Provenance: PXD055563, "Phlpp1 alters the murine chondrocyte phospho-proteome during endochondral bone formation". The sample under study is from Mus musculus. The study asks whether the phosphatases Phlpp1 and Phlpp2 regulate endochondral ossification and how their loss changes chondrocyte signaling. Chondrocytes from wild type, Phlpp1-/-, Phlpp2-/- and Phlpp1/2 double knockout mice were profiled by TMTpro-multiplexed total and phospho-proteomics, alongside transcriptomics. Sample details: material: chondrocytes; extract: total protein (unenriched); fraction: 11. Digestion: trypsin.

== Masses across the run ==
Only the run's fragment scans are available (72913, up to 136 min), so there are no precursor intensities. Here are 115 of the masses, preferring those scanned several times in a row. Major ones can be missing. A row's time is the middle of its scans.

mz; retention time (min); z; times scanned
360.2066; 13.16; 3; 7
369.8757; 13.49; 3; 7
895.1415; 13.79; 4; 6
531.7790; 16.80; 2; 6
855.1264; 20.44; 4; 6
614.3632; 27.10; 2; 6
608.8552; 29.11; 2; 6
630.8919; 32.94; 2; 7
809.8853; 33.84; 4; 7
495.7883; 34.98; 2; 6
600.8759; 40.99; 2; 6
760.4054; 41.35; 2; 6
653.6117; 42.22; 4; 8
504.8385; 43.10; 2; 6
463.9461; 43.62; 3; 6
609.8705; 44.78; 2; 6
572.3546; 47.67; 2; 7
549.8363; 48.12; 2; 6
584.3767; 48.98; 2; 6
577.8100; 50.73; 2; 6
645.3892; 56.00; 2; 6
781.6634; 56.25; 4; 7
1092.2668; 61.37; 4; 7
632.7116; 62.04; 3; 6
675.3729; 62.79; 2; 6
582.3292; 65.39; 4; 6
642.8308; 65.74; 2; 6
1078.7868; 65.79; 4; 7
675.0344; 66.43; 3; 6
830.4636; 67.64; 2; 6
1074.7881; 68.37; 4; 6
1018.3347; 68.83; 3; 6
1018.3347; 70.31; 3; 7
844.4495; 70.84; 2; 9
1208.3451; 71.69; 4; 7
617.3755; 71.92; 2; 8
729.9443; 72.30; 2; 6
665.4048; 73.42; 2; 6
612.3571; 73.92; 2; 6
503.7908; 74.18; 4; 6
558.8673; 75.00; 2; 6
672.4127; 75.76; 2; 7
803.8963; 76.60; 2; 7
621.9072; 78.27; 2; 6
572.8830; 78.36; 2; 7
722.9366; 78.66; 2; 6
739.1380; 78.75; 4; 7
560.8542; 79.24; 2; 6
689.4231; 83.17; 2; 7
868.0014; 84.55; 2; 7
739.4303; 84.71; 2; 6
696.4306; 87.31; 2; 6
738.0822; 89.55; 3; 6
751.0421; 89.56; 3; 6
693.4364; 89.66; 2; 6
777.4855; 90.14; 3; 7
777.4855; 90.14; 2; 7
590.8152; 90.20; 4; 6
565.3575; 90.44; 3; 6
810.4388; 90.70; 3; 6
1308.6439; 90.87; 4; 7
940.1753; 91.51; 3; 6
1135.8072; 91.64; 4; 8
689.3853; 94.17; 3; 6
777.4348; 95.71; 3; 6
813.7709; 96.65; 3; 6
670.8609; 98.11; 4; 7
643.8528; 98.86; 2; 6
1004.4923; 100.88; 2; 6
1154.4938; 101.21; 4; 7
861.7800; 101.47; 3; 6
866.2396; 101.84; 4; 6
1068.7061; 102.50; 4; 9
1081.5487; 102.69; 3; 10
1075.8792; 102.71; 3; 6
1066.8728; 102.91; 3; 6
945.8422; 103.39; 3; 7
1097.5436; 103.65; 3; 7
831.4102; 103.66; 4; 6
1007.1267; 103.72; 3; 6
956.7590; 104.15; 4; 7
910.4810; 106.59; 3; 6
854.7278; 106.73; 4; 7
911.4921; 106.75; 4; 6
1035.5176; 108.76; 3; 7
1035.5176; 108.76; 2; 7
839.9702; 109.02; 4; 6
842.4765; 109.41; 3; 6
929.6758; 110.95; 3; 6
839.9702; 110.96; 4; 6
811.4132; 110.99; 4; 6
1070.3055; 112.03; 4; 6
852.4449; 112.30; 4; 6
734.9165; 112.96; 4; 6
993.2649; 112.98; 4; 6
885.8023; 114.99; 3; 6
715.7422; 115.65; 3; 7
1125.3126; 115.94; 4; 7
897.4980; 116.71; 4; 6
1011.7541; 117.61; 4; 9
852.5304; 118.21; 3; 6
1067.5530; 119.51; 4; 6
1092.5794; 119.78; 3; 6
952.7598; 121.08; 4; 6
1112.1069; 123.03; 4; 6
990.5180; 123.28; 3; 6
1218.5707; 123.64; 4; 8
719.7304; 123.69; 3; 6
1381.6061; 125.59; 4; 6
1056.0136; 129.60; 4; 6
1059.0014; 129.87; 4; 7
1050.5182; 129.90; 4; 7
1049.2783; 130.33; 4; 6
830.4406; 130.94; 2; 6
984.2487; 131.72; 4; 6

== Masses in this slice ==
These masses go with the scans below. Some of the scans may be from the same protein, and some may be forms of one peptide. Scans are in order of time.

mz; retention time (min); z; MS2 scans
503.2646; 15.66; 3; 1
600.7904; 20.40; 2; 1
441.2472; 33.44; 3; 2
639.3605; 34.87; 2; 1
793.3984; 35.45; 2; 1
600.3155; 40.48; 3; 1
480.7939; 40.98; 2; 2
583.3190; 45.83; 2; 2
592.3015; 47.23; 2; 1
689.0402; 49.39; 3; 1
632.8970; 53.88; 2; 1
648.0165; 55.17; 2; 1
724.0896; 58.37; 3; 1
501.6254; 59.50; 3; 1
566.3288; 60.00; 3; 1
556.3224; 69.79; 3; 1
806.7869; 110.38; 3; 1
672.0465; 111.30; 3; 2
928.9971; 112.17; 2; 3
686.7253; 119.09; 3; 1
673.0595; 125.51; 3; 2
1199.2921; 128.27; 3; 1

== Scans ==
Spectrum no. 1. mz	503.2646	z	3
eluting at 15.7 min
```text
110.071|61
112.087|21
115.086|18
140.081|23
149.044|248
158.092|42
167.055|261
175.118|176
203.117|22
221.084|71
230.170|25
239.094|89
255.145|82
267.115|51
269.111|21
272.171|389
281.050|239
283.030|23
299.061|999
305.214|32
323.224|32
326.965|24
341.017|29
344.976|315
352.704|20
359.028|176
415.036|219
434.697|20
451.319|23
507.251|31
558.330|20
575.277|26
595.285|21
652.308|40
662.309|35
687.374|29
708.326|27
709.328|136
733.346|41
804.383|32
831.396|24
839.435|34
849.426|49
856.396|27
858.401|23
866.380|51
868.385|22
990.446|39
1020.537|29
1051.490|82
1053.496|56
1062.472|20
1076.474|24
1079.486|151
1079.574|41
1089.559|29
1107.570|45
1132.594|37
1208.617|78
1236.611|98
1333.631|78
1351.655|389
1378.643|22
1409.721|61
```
Annotated peaks: 112.087 is R-NH3 immonium; 158.092 is y1-NH3; 175.118 is y1; 255.145 is y2-NH3; 272.171 is y2; 305.214 is intact tag; 352.704 is b4(2+); 558.330 is b3-NH3; 575.277 is y5; 662.309 is y6; 687.374 is b4-NH3; 733.346 is y7; 804.383 is y8; 990.446 is y10; 1020.537 is b8; 1079.574 is a9; 1089.559 is b9-H2O; 1107.570 is b9; 1208.617 is a10; 1236.611 is b10
Best hit: [+304.2071]-GRGEAASSSEPR, high
From: E3 ubiquitin-protein ligase Praja-1 (Pja1, O55176)

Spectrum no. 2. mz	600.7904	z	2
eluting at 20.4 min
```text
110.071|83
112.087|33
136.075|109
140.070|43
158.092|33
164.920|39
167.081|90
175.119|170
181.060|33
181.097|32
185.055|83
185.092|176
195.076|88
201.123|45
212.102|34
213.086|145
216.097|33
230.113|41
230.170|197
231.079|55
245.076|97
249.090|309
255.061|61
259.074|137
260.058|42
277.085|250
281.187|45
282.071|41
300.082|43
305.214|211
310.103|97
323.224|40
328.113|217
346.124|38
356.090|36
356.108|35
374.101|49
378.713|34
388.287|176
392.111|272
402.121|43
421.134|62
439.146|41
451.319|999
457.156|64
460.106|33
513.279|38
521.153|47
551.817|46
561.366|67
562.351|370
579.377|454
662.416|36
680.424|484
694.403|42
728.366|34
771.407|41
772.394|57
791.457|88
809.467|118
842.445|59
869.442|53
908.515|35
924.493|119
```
Annotated peaks: 212.102 is int(TQ-H2O); 213.086 is b2-CH4SO; 230.113 is int(TQ); 245.076 is int(ED); 249.090 is a2; 259.074 is b2-H2O; 277.085 is b2; 305.214 is intact tag; 328.113 is b3-CH4SO; 346.124 is int(DET); 374.101 is b3-H2O; 392.111 is b3; 451.319 is y1; 457.156 is b4-CH4SO; 521.153 is b4; 561.366 is y2-H2O; 562.351 is y2-NH3; 579.377 is y2; 662.416 is y3-H2O; 680.424 is y3; 791.457 is y4-H2O; 809.467 is y4; 924.493 is y5
Best hit: M[+15.9949]EDETQK[+304.2071], high
From: Phosphatidylinositol transfer protein beta isoform (Pitpnb, P53811)

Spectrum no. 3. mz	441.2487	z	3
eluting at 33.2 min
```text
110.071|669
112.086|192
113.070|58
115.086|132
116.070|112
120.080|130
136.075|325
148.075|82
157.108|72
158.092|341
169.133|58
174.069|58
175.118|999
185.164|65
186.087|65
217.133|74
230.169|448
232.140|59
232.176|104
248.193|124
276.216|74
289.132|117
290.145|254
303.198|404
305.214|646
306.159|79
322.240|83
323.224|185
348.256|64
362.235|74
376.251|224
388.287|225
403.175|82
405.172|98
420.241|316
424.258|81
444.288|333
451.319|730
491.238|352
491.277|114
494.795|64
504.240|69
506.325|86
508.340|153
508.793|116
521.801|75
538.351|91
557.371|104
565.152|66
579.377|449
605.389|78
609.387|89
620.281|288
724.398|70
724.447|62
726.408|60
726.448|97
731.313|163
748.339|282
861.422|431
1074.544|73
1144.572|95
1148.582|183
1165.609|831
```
Annotated peaks: 112.086 is R-NH3 immonium; 157.108 is y1-H2O; 158.092 is y1-NH3; 175.118 is y1; 289.132 is y2-NH3; 305.214 is intact tag; 306.159 is y2; 403.175 is y3-NH3; 491.238 is y4; 508.793 is b6(2+); 557.371 is b2-NH3; 620.281 is y5; 731.313 is y6-NH3; 748.339 is y6; 861.422 is y7
Best hit: [+304.2071]-RLQEANMR, high
From: Rab GTPase-activating protein 1 (Rabgap1, A2AWA9)

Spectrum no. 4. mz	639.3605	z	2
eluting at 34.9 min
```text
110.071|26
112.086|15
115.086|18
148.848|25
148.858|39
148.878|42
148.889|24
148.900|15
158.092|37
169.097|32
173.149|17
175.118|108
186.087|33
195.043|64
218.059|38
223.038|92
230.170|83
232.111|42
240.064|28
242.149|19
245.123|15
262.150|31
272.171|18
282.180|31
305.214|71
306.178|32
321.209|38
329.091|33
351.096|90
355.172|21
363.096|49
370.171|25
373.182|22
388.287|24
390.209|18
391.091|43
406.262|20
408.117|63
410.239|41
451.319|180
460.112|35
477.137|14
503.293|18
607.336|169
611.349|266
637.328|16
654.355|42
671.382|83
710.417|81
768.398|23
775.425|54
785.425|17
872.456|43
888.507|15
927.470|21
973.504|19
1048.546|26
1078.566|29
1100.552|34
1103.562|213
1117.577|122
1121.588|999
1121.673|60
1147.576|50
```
Annotated peaks: 112.086 is R-NH3 immonium; 158.092 is y1-NH3; 175.118 is y1; 245.123 is y2-NH3; 262.150 is y2; 305.214 is intact tag; 373.182 is y3-NH3; 390.209 is y3; 406.262 is b1; 503.293 is y4; 607.336 is b3; 654.355 is y6-NH3; 671.382 is y6; 768.398 is y7-NH3; 775.425 is b5; 785.425 is y7; 872.456 is y8; 888.507 is b6
Best hit: [+304.2071]-TSNPALQSR, high
From: Myocardin-related transcription factor B (Mrtfb, P59759)

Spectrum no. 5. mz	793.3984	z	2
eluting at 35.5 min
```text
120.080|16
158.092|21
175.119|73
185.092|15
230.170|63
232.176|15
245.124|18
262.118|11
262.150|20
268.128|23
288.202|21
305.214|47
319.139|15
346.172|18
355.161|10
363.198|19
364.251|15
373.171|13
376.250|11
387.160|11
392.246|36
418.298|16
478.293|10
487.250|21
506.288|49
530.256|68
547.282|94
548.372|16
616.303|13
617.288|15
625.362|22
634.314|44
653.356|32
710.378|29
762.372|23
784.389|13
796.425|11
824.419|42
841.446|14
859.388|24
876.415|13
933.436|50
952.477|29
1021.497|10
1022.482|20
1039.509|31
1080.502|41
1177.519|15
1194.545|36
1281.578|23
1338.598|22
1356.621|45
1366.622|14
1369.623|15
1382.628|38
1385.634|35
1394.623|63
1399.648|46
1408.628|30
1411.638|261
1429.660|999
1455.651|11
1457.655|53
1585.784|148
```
Annotated peaks: 120.080 is F immonium; 158.092 is y1-NH3; 175.119 is y1; 245.124 is y2-NH3; 262.150 is y2; 305.214 is intact tag; 319.139 is int(NFG); 346.172 is y3-NH3; 363.198 is y3; 364.251 is a1; 373.171 is int(SPST); 387.160 is int(GNQS); 392.246 is b1; 478.293 is a2; 506.288 is b2; 530.256 is y5-NH3; 547.282 is y5; 616.303 is y6-H2O; 617.288 is y6-NH3; 625.362 is a3; 634.314 is y6; 653.356 is b3; 710.378 is b4; 762.372 is y7; 784.389 is precursor-H2O(2+); 796.425 is a5; 824.419 is b5; 859.388 is y8-NH3; 876.415 is y8; 933.436 is y9; 952.477 is b6; 1021.497 is b7-H2O; 1022.482 is b7-NH3; 1039.509 is b7; 1080.502 is y10; 1177.519 is y11-NH3; 1194.545 is y11; 1585.784 is precursor
Best hit: [+304.2071]-SNFGNQSPSTSR, high
From: Torsin-1A-interacting protein 1 (Tor1aip1, Q921T2)

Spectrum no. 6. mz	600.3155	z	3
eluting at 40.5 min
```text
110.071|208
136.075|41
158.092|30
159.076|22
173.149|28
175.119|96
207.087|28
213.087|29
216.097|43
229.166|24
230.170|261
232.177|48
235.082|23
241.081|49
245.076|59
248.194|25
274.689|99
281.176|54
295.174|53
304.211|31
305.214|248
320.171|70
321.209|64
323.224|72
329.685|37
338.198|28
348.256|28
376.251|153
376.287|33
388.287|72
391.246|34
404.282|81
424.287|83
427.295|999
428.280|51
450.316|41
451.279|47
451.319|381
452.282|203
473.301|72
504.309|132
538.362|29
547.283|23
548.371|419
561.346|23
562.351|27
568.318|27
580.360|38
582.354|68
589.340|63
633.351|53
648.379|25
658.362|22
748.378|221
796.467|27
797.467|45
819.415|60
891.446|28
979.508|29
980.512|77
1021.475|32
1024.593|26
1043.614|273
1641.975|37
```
Annotated peaks: 274.689 is y2(2+); 305.214 is intact tag; 348.256 is a1; 376.251 is b1; 451.319 is y1; 504.309 is b2; 548.371 is y2; 633.351 is b3; 748.378 is b4; 819.415 is b5; 980.512 is y6; 1021.475 is b7
Best hit: [+304.2071]-AQEDASDETPK[+304.2071], high
From: Sushi domain containing 5 (Susd5, G3UW60)

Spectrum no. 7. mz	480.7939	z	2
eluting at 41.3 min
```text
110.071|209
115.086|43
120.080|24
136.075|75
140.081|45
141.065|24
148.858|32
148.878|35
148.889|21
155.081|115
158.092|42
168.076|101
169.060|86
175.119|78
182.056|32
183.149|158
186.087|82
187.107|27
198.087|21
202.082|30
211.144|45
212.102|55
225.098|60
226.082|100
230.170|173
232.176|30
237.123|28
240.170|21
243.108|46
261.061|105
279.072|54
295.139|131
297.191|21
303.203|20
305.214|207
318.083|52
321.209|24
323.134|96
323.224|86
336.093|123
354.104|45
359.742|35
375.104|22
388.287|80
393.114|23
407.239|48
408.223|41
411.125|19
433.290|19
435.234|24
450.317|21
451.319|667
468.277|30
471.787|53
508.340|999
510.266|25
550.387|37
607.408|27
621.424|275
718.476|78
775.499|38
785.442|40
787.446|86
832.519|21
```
Annotated peaks: 155.081 is int(GP); 158.092 is a2; 168.076 is b2-H2O; 169.060 is b2-NH3; 183.149 is int(PL-CO); 186.087 is b2; 211.144 is int(PL); 212.102 is int(GGP); 225.098 is b3-H2O; 226.082 is b3-NH3; 243.108 is b3; 305.214 is intact tag; 323.134 is b4-NH3; 359.742 is y4(2+); 435.234 is b5-H2O; 451.319 is y1; 471.787 is precursor-H2O(2+); 508.340 is y2; 510.266 is b6; 621.424 is y3; 718.476 is y4; 775.499 is y5; 832.519 is y6
Best hit: QGGPLGK[+304.2071], high
From: Suppressor of SWI4 1 homolog (Ppan, Q91YU8)

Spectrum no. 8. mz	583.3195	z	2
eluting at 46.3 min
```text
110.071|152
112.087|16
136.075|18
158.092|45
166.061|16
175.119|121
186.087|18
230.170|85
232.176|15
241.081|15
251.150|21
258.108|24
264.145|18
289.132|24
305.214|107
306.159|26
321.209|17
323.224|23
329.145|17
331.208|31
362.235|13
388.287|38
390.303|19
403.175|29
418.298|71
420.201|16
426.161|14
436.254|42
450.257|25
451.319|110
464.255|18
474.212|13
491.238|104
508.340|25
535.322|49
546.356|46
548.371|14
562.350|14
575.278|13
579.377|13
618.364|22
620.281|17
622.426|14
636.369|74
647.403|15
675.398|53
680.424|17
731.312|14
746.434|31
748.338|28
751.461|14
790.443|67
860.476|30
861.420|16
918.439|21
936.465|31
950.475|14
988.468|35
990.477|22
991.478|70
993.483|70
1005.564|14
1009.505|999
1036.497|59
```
Against scan 3, the neutral mass is about 156.10 Da lighter. Recurring here: scan 3's y1, y2, y4, y5 and y6.
Annotated peaks: 112.087 is R-NH3 immonium; 158.092 is y1-NH3; 175.119 is y1; 289.132 is y2-NH3; 305.214 is intact tag; 306.159 is y2; 329.145 is int(QEA); 390.303 is a1; 403.175 is y3-NH3; 418.298 is b1; 420.201 is y3; 474.212 is y4-NH3; 491.238 is y4; 546.356 is b2; 620.281 is y5; 647.403 is a3; 675.398 is b3; 731.312 is y6-NH3; 746.434 is b4; 748.338 is y6; 860.476 is b5
Best hit: [+304.2071]-LQEANMR, high
From: Rab GTPase-activating protein 1 (Rabgap1, A2AWA9)

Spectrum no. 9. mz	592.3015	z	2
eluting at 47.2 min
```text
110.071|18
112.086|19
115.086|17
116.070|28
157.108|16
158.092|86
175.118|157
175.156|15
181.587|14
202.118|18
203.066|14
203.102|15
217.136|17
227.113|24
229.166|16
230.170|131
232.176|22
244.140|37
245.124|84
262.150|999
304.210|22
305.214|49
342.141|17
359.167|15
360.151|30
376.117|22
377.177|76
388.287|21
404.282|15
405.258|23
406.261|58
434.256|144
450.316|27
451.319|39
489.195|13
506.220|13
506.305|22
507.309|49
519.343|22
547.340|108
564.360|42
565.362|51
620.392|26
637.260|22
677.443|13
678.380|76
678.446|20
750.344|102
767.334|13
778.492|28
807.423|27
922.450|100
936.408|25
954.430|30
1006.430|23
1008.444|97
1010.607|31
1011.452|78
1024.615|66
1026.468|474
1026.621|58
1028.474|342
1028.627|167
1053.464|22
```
Annotated peaks: 112.086 is R-NH3 immonium; 157.108 is y1-H2O; 158.092 is y1-NH3; 175.118 is y1; 203.066 is int(DS); 244.140 is y2-H2O; 245.124 is y2-NH3; 262.150 is y2; 305.214 is intact tag; 359.167 is y3-H2O; 360.151 is y3-NH3; 376.117 is int(MED); 377.177 is y3; 406.261 is a1; 434.256 is b1; 489.195 is y4-NH3; 506.220 is y4; 519.343 is a2; 547.340 is b2; 637.260 is y5; 678.380 is b3; 750.344 is y6; 807.423 is b4; 922.450 is b5
Best hit: [+304.2071]-ELMEDSR, high
From: Sushi domain containing 5 (Susd5, G3UW60)

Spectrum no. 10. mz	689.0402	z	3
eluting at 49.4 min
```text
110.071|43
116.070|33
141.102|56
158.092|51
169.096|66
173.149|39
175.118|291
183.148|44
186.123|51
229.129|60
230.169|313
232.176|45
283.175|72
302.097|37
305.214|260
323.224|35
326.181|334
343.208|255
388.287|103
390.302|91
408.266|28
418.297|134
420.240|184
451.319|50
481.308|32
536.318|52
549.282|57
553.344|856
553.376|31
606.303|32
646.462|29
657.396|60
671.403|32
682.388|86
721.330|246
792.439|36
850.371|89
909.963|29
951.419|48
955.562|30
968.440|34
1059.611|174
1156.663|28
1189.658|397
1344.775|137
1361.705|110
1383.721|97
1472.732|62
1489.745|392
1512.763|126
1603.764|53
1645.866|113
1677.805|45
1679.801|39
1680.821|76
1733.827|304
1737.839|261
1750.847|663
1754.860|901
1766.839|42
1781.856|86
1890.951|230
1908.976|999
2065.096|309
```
Annotated peaks: 158.092 is y1-NH3; 175.118 is y1; 229.129 is y2-NH3; 302.097 is int(EGD); 305.214 is intact tag; 326.181 is y3-NH3; 343.208 is y3; 420.240 is b1; 536.318 is y5-NH3; 549.282 is b2; 553.344 is y5; 606.303 is b3; 682.388 is y6; 721.330 is b4; 792.439 is int(ETK[+304.2071]E); 850.371 is b5; 951.419 is b6; 1344.775 is y9; 1383.721 is b7; 1512.763 is b8; 1645.866 is y12; 2065.096 is precursor
Best hit: [+304.2071]-DEGDETK[+304.2071]EPLPAR, high
From: Sushi domain containing 5 (Susd5, G3UW60)

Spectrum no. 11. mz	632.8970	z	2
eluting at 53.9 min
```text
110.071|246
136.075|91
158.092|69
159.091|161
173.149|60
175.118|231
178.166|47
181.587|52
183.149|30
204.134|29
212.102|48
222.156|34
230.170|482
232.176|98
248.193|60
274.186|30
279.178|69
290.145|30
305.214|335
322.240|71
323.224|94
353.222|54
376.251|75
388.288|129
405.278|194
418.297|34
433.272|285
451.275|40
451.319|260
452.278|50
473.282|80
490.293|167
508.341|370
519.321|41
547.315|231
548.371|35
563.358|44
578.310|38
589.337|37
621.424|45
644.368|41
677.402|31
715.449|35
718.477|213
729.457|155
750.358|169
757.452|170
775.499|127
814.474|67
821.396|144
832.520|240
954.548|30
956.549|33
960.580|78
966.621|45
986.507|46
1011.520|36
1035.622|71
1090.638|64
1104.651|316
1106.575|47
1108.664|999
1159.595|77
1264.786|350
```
Relative to scan 7, this peptide measures about 304.21 Da heavier. The peaks in common include scan 7's y1, y2, y3, y4, y5 and y6. Moved by the same mass: that scan's b2 to 490.293, b3 to 547.315, b6 to 814.474.
Annotated peaks: 212.102 is int(GGP); 305.214 is intact tag; 405.278 is a1; 433.272 is b1; 451.319 is y1; 490.293 is b2; 508.341 is y2; 519.321 is a3; 547.315 is b3; 621.424 is y3; 644.368 is b4; 718.477 is y4; 729.457 is a5; 757.452 is b5; 775.499 is y5; 814.474 is b6; 832.520 is y6; 1264.786 is precursor
Best hit: [+304.2071]-QGGPLGK[+304.2071], high
From: Suppressor of SWI4 1 homolog (Ppan, Q91YU8)

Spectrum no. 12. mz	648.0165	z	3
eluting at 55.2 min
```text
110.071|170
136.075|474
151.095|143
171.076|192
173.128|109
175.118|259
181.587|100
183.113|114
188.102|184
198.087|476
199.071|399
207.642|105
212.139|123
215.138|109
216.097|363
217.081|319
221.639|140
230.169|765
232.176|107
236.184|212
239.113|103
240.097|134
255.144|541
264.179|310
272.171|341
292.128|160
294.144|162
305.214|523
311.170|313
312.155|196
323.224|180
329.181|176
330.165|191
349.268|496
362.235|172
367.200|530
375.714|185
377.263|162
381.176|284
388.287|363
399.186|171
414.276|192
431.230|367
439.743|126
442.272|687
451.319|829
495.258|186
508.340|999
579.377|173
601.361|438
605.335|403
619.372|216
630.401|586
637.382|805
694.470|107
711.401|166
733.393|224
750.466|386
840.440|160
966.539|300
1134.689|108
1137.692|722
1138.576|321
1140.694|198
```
Annotated peaks: 110.071 is H immonium; 136.075 is Y immonium; 221.639 is b1(2+); 305.214 is intact tag; 367.200 is b3(2+); 414.276 is a1; 431.230 is b4(2+); 442.272 is b1; 451.319 is y1; 495.258 is b5(2+); 605.335 is b2; 711.401 is y3; 733.393 is b3; 840.440 is y4
Best hit: [+304.2071]-HYQQQIEMEK[+304.2071], high
From: Sushi domain containing 5 (Susd5, G3UW60)

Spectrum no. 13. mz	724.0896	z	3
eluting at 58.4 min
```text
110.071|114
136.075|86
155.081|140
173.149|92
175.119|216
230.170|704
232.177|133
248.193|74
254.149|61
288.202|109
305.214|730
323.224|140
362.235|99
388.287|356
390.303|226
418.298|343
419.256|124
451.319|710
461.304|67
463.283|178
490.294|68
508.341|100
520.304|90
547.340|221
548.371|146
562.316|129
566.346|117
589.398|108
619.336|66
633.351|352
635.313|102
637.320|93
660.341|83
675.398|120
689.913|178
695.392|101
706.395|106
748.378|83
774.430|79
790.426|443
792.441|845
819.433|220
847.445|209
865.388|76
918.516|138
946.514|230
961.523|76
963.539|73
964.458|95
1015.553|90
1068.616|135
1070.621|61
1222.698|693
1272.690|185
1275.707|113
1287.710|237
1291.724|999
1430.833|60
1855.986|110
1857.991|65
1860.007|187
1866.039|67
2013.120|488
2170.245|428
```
Annotated peaks: 305.214 is intact tag; 390.303 is a1; 418.298 is b1; 451.319 is y1; 547.340 is b2; 566.346 is y2; 589.398 is int(GVK[+304.2071]); 675.398 is b3; 689.913 is b7(2+); 695.392 is y3; 774.430 is y4-H2O; 790.426 is b4; 792.441 is y4; 847.445 is b5; 918.516 is a6; 946.514 is b6; 2170.245 is precursor
Best hit: [+304.2071]-IEQDGVK[+304.2071]PEDK[+304.2071], high
From: Neuromodulin (Gap43, P06837)

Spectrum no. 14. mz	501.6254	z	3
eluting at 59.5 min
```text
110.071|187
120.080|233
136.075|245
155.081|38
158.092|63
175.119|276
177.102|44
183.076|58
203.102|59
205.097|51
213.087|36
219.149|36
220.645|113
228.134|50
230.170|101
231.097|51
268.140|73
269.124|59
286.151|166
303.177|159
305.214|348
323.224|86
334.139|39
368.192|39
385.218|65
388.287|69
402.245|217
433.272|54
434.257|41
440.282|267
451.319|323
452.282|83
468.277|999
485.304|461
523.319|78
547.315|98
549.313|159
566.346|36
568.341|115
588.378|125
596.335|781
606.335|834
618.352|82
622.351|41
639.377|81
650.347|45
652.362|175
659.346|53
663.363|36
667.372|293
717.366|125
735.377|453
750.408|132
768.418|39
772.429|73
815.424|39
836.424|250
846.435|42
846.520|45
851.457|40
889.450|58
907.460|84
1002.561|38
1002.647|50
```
Annotated peaks: 158.092 is y1-NH3; 175.119 is y1; 305.214 is intact tag; 385.218 is y3-NH3; 402.245 is y3; 433.272 is b1; 434.257 is y7-H2O(2+); 547.315 is b2; 618.352 is b3; 659.346 is y5; 772.429 is y6
Best hit: [+304.2071]-QNALLEQQVR, medium; or [+304.2071]-QNALLEQVQR, very low
Two adjacent residues could be the other way round.
From: Protein max (Max, P28574), if the peptide is right

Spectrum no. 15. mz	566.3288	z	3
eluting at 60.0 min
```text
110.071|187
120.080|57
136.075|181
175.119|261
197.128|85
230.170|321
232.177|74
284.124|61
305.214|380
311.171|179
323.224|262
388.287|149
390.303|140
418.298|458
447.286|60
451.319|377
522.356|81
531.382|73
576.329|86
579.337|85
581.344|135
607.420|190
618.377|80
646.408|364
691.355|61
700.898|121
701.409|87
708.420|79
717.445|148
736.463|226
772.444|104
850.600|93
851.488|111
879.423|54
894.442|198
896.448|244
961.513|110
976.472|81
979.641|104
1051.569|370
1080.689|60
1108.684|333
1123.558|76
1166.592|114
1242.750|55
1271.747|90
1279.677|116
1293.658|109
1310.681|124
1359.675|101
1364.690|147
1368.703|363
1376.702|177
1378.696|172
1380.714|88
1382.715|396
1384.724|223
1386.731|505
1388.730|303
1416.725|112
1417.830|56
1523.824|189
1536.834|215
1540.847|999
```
Annotated peaks: 175.119 is y1; 305.214 is intact tag; 390.303 is a1; 418.298 is b1; 531.382 is b2; 607.420 is y2; 646.408 is b3; 717.445 is b4; 736.463 is y3; 851.488 is y4; 961.513 is b6; 1051.569 is y6; 1166.592 is y7; 1279.677 is y8
Best hit: [+304.2071]-LIDAEDEK[+304.2071]R, high
From: Rab GTPase-activating protein 1 (Rabgap1, A2AWA9)

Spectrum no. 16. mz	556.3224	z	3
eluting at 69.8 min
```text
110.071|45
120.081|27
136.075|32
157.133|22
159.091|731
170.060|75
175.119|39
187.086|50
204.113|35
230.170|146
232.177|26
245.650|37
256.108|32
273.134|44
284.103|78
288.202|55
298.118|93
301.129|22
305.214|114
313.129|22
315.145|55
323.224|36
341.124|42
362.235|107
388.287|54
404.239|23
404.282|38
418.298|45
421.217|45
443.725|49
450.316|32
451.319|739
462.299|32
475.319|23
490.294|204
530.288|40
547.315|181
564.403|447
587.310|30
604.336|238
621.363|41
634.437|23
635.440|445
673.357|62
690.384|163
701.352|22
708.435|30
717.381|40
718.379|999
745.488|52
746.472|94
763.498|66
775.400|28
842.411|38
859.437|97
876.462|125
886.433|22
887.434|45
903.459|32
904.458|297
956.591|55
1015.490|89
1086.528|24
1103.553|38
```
Annotated peaks: 159.091 is W immonium; 273.134 is int(NW-CO); 301.129 is int(NW); 305.214 is intact tag; 315.145 is int(WQ); 362.235 is b1; 451.319 is y1; 462.299 is a2; 490.294 is b2; 530.288 is b3-NH3; 547.315 is b3; 564.403 is y2; 587.310 is b4-NH3; 604.336 is b4; 635.440 is y3; 690.384 is a5; 701.352 is b5-NH3; 718.379 is b5; 745.488 is y4-H2O; 746.472 is y4-NH3; 763.498 is y4; 876.462 is a6; 887.434 is b6-NH3; 904.458 is b6; 1015.490 is b7-NH3; 1086.528 is b8-NH3; 1103.553 is b8
Best hit: [+304.2071]-GQGGNWQALK[+304.2071], high
From: Suppressor of SWI4 1 homolog (Ppan, Q91YU8)

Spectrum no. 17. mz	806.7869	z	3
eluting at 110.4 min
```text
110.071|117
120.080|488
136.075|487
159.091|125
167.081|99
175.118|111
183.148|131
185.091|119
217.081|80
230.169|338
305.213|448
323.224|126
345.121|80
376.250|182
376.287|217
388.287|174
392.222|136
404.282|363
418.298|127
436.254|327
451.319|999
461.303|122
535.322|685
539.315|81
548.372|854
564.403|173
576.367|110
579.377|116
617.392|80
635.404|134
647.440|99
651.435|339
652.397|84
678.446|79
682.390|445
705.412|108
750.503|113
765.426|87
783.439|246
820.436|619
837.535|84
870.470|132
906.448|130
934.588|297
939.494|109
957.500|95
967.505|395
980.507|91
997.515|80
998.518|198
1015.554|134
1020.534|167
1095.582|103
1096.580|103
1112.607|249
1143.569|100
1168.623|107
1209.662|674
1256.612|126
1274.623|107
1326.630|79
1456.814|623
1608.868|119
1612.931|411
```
Annotated peaks: 120.080 is F immonium; 136.075 is Y immonium; 305.213 is intact tag; 376.250 is b1; 451.319 is y1; 548.372 is a3; 564.403 is y2; 576.367 is b3; 651.435 is y3; 705.412 is b4; 750.503 is y4; 820.436 is b5; 837.535 is y5; 934.588 is y6; 967.505 is b6; 1256.612 is b9-H2O; 1274.623 is b9
Best hit: [+304.2071]-ASLEDFYGSPIPSVSLK[+304.2071], high
From: Adhesion G protein-coupled receptor E5 (Adgre5, Q9Z0M6)
Apparently also in the isolation window: [+304.2071]-AYLESEVAISEELVQK[+304.2071] [z=3] - 539.315 is b2; 579.377 is y2; 652.397 is b3; 678.446 is y3; 997.515 is b6; 1096.580 is b7

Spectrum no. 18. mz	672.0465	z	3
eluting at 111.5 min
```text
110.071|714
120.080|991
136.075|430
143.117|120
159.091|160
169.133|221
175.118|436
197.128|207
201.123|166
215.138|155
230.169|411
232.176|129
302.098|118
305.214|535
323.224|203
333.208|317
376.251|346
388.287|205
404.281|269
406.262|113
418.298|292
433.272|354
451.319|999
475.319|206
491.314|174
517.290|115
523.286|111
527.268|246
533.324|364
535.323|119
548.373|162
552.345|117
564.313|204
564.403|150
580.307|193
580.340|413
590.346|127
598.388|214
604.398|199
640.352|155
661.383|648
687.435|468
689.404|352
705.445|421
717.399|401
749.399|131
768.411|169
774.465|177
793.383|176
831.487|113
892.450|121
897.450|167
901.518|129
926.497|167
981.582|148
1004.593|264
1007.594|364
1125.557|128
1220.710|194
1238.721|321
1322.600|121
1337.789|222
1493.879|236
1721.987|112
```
Annotated peaks: 110.071 is H immonium; 175.118 is y1; 305.214 is intact tag; 404.281 is b1; 491.314 is b2; 527.268 is y5; 604.398 is b3; 640.352 is y6; 687.435 is b4-H2O; 705.445 is b4; 768.411 is y7; 897.450 is y8; 1004.593 is b7; 1125.557 is y10
Best hit: [+304.2071]-VSLTLADLEQLAGSHR, high
From: Nucleolar protein 8 (Nol8, Q3UHX0)

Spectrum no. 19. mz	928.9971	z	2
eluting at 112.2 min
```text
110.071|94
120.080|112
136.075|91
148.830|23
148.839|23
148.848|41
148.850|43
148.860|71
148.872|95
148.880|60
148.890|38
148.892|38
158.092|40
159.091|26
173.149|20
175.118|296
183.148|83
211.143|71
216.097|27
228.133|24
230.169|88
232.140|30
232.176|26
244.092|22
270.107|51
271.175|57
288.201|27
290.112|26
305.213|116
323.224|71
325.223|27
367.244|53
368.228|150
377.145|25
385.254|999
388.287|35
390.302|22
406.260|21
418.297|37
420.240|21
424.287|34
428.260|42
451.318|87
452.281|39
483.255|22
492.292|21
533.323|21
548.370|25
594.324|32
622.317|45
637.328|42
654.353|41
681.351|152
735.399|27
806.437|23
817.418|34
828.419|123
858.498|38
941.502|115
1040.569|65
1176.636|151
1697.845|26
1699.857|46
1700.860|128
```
Annotated peaks: 120.080 is F immonium; 136.075 is Y immonium; 158.092 is y1-NH3; 175.118 is y1; 183.148 is int(PL-CO); 211.143 is int(PL); 270.107 is int(PGD); 271.175 is y2-NH3; 288.201 is y2; 305.213 is intact tag; 367.244 is y3-H2O; 368.228 is y3-NH3; 377.145 is int(GGDF); 385.254 is y3; 424.287 is a1; 452.281 is b1; 483.255 is y4-NH3; 637.328 is y6-NH3; 654.353 is y6; 681.351 is b4; 817.418 is y7; 828.419 is b5; 941.502 is b6; 1040.569 is b7; 1176.636 is y10
Best hit: [+304.2071]-FGGDFLVYPGDPLR, high
From: tRNA-splicing endonuclease subunit Sen34 (Tsen34, Q8BMZ5)

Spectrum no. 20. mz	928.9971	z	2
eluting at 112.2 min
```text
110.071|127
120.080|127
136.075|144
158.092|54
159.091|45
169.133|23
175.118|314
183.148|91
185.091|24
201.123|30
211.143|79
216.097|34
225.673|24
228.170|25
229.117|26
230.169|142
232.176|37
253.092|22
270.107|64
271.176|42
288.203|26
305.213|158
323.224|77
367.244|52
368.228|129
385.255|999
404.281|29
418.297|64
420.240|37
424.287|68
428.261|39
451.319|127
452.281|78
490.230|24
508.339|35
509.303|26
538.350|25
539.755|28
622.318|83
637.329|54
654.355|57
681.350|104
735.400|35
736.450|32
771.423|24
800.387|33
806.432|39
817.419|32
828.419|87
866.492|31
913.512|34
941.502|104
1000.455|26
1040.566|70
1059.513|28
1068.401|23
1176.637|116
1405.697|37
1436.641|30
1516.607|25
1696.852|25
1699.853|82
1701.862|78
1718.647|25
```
Same precursor as scan 19 and at about the same time. The peaks in common include scan 19's b6, b7, y1, y2, y3, y6, y7 and y10.
Annotated peaks: 120.080 is F immonium; 136.075 is Y immonium; 158.092 is y1-NH3; 175.118 is y1; 183.148 is int(PL-CO); 211.143 is int(PL); 270.107 is int(PGD); 271.176 is y2-NH3; 288.203 is y2; 305.213 is intact tag; 367.244 is y3-H2O; 368.228 is y3-NH3; 385.255 is y3; 424.287 is a1; 452.281 is b1; 509.303 is b2; 637.329 is y6-NH3; 654.355 is y6; 681.350 is b4; 800.387 is y7-NH3; 817.419 is y7; 828.419 is b5; 913.512 is a6; 941.502 is b6; 1040.566 is b7; 1176.637 is y10; 1405.697 is y13
Best hit: [+304.2071]-FGGDFLVYPGDPLR, high
From: tRNA-splicing endonuclease subunit Sen34 (Tsen34, Q8BMZ5)

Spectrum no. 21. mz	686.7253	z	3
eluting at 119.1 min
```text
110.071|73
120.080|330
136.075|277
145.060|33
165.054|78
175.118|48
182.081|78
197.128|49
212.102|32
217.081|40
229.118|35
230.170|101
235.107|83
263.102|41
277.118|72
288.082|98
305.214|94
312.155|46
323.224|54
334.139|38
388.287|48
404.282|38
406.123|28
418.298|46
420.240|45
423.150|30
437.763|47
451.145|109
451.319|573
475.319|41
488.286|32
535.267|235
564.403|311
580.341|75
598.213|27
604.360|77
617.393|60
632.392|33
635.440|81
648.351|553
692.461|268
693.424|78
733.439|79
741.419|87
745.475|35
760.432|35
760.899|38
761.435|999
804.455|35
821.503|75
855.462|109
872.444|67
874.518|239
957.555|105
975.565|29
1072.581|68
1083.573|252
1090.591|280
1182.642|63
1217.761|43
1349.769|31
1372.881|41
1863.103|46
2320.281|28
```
Annotated peaks: 120.080 is F immonium; 217.081 is int(TD); 229.118 is int(DL); 235.107 is int(DF-CO); 263.102 is int(DF); 277.118 is int(FE); 305.214 is intact tag; 334.139 is int(FEG); 420.240 is b1; 451.319 is y1; 535.267 is b2; 564.403 is y2; 635.440 is y3; 648.351 is b3; 692.461 is y4; 733.439 is a4; 761.435 is b4; 821.503 is y5; 874.518 is b5; 957.555 is b6-H2O; 975.565 is b6; 1072.581 is b7-H2O; 1090.591 is b7
Best hit: [+304.2071]-DDLLLTDFEGALK[+304.2071], high
From: Rab GTPase-activating protein 1 (Rabgap1, A2AWA9)

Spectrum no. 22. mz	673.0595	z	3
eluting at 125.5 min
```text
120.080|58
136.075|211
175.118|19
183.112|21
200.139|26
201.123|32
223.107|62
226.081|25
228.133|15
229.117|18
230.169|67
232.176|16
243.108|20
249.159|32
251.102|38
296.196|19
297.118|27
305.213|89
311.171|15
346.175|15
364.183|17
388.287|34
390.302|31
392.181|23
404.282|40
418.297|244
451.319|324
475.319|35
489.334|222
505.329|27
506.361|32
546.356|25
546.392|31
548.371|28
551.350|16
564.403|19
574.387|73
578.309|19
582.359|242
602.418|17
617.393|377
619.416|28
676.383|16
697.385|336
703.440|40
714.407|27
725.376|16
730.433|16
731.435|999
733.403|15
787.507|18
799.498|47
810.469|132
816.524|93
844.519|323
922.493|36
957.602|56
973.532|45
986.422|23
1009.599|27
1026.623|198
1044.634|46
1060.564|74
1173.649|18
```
Annotated peaks: 136.075 is Y immonium; 183.112 is int(LS-H2O); 200.139 is int(NI-CO); 201.123 is int(LS); 223.107 is int(SY-CO); 228.133 is int(NI); 229.117 is int(LD); 243.108 is int(QN); 251.102 is int(SY); 305.213 is intact tag; 346.175 is int(LSY-H2O); 364.183 is int(LSY); 390.302 is a1; 392.181 is int(YLD); 418.297 is b1; 451.319 is y1; 489.334 is b2; 582.359 is y2; 617.393 is b3; 697.385 is y3; 703.440 is a4; 714.407 is b4-NH3; 731.435 is b4; 810.469 is y4; 816.524 is a5; 844.519 is b5; 957.602 is b6; 973.532 is y5; 1026.623 is b7-H2O; 1044.634 is b7; 1060.564 is y6; 1173.649 is y7
Best hit: [+304.2071]-LAQNILSYLDMK[+304.2071], high
From: BAG family molecular chaperone regulator 5 (Bag5, Q8CI32)

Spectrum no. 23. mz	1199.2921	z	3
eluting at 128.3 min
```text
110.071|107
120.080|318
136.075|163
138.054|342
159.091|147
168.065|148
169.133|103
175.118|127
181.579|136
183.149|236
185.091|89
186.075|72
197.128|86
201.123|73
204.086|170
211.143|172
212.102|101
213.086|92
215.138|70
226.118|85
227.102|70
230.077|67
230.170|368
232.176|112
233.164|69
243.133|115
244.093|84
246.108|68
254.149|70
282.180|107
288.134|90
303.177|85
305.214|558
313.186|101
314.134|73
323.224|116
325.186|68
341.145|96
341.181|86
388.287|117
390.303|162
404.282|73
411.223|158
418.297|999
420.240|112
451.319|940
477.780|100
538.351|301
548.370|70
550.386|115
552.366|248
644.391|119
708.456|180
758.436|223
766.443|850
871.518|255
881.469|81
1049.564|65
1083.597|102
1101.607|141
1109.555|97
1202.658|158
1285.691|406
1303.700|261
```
Annotated peaks: 159.091 is W immonium; 183.149 is int(PI-CO); 185.091 is int(DP-CO); 197.128 is int(LT-H2O); 211.143 is int(PI); 213.086 is int(DP); 215.138 is int(LT); 227.102 is int(PE); 230.077 is int(ND); 243.133 is int(EL); 244.093 is int(EN); 282.180 is int(PIA); 288.134 is int(TW); 305.214 is intact tag; 341.145 is int(PEN); 390.303 is a1; 411.223 is int(PIAE); 418.297 is b1; 451.319 is y1; 538.351 is y2; 644.391 is b3; 758.436 is b4; 766.443 is y4; 871.518 is b5; 881.469 is y5; 1083.597 is b7-H2O; 1101.607 is b7; 1109.555 is y8; 1202.658 is b8; 1285.691 is b9-H2O; 1303.700 is b9
Best hit: [+304.2071]-IPENLTETTPIAELTWELEGGNDPMSK[+304.2071] picked at isotope +2, fairly high
From: Nucleolar protein 8 (Nol8, Q3UHX0)

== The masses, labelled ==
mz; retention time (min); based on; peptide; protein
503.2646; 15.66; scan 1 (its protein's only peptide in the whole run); [+304.2071]-GRGEAASSSEPR; Pja1 (rests on one peptide)
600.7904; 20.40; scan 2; M[+15.9949]EDETQK[+304.2071]; Pitpnb
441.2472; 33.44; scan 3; [+304.2071]-RLQEANMR; Rabgap1
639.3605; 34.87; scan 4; [+304.2071]-TSNPALQSR; Mrtfb
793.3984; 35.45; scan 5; [+304.2071]-SNFGNQSPSTSR; Tor1aip1
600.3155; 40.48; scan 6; [+304.2071]-AQEDASDETPK[+304.2071]; Susd5
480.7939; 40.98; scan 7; QGGPLGK[+304.2071]; Ppan
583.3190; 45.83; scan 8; [+304.2071]-LQEANMR; Rabgap1
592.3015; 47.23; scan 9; [+304.2071]-ELMEDSR; Susd5
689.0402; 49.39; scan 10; [+304.2071]-DEGDETK[+304.2071]EPLPAR; Susd5
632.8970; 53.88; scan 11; [+304.2071]-QGGPLGK[+304.2071]; Ppan
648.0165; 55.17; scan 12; [+304.2071]-HYQQQIEMEK[+304.2071]; Susd5
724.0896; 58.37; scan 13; [+304.2071]-IEQDGVK[+304.2071]PEDK[+304.2071]; Gap43
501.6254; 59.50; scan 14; [+304.2071]-QNALLEQQVR (uncertain); Max, if the peptide is right
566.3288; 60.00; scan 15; [+304.2071]-LIDAEDEK[+304.2071]R; Rabgap1
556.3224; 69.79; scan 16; [+304.2071]-GQGGNWQALK[+304.2071]; Ppan
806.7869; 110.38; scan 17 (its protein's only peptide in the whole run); [+304.2071]-ASLEDFYGSPIPSVSLK[+304.2071]; Adgre5 (rests on one peptide)
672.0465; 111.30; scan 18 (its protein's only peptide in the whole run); [+304.2071]-VSLTLADLEQLAGSHR; Nol8 (rests on one peptide)
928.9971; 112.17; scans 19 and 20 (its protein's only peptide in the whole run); [+304.2071]-FGGDFLVYPGDPLR; Tsen34 (rests on one peptide)
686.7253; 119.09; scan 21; [+304.2071]-DDLLLTDFEGALK[+304.2071]; Rabgap1
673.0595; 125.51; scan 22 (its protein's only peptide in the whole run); [+304.2071]-LAQNILSYLDMK[+304.2071]; Bag5 (rests on one peptide)
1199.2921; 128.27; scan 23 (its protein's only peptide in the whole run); [+304.2071]-IPENLTETTPIAELTWELEGGNDPMSK[+304.2071] picked at isotope +2; Nol8 (rests on one peptide)

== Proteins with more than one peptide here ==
- Scans 3, 8, 15 and 21: 4 peptides of Rab GTPase-activating protein 1 (Rabgap1, A2AWA9). These scans cover residues 764-776, 839-846 and 890-898 of its 1064 residues.
- Scans 6, 9, 10 and 12: 4 peptides of Sushi domain containing 5 (Susd5, G3UW60). These scans cover residues 218-224, 232-242, 305-317 and 609-618 of its 619 residues.
- Scans 7, 11 and 16: 2 peptides of Suppressor of SWI4 1 homolog (Ppan, Q91YU8). These scans cover residues 411-417 and 432-441 of its 470 residues.
- Scans 18 and 23: 2 peptides of Nucleolar protein 8 (Nol8, Q3UHX0). These scans cover residues 178-204 and 461-476 of its 1147 residues.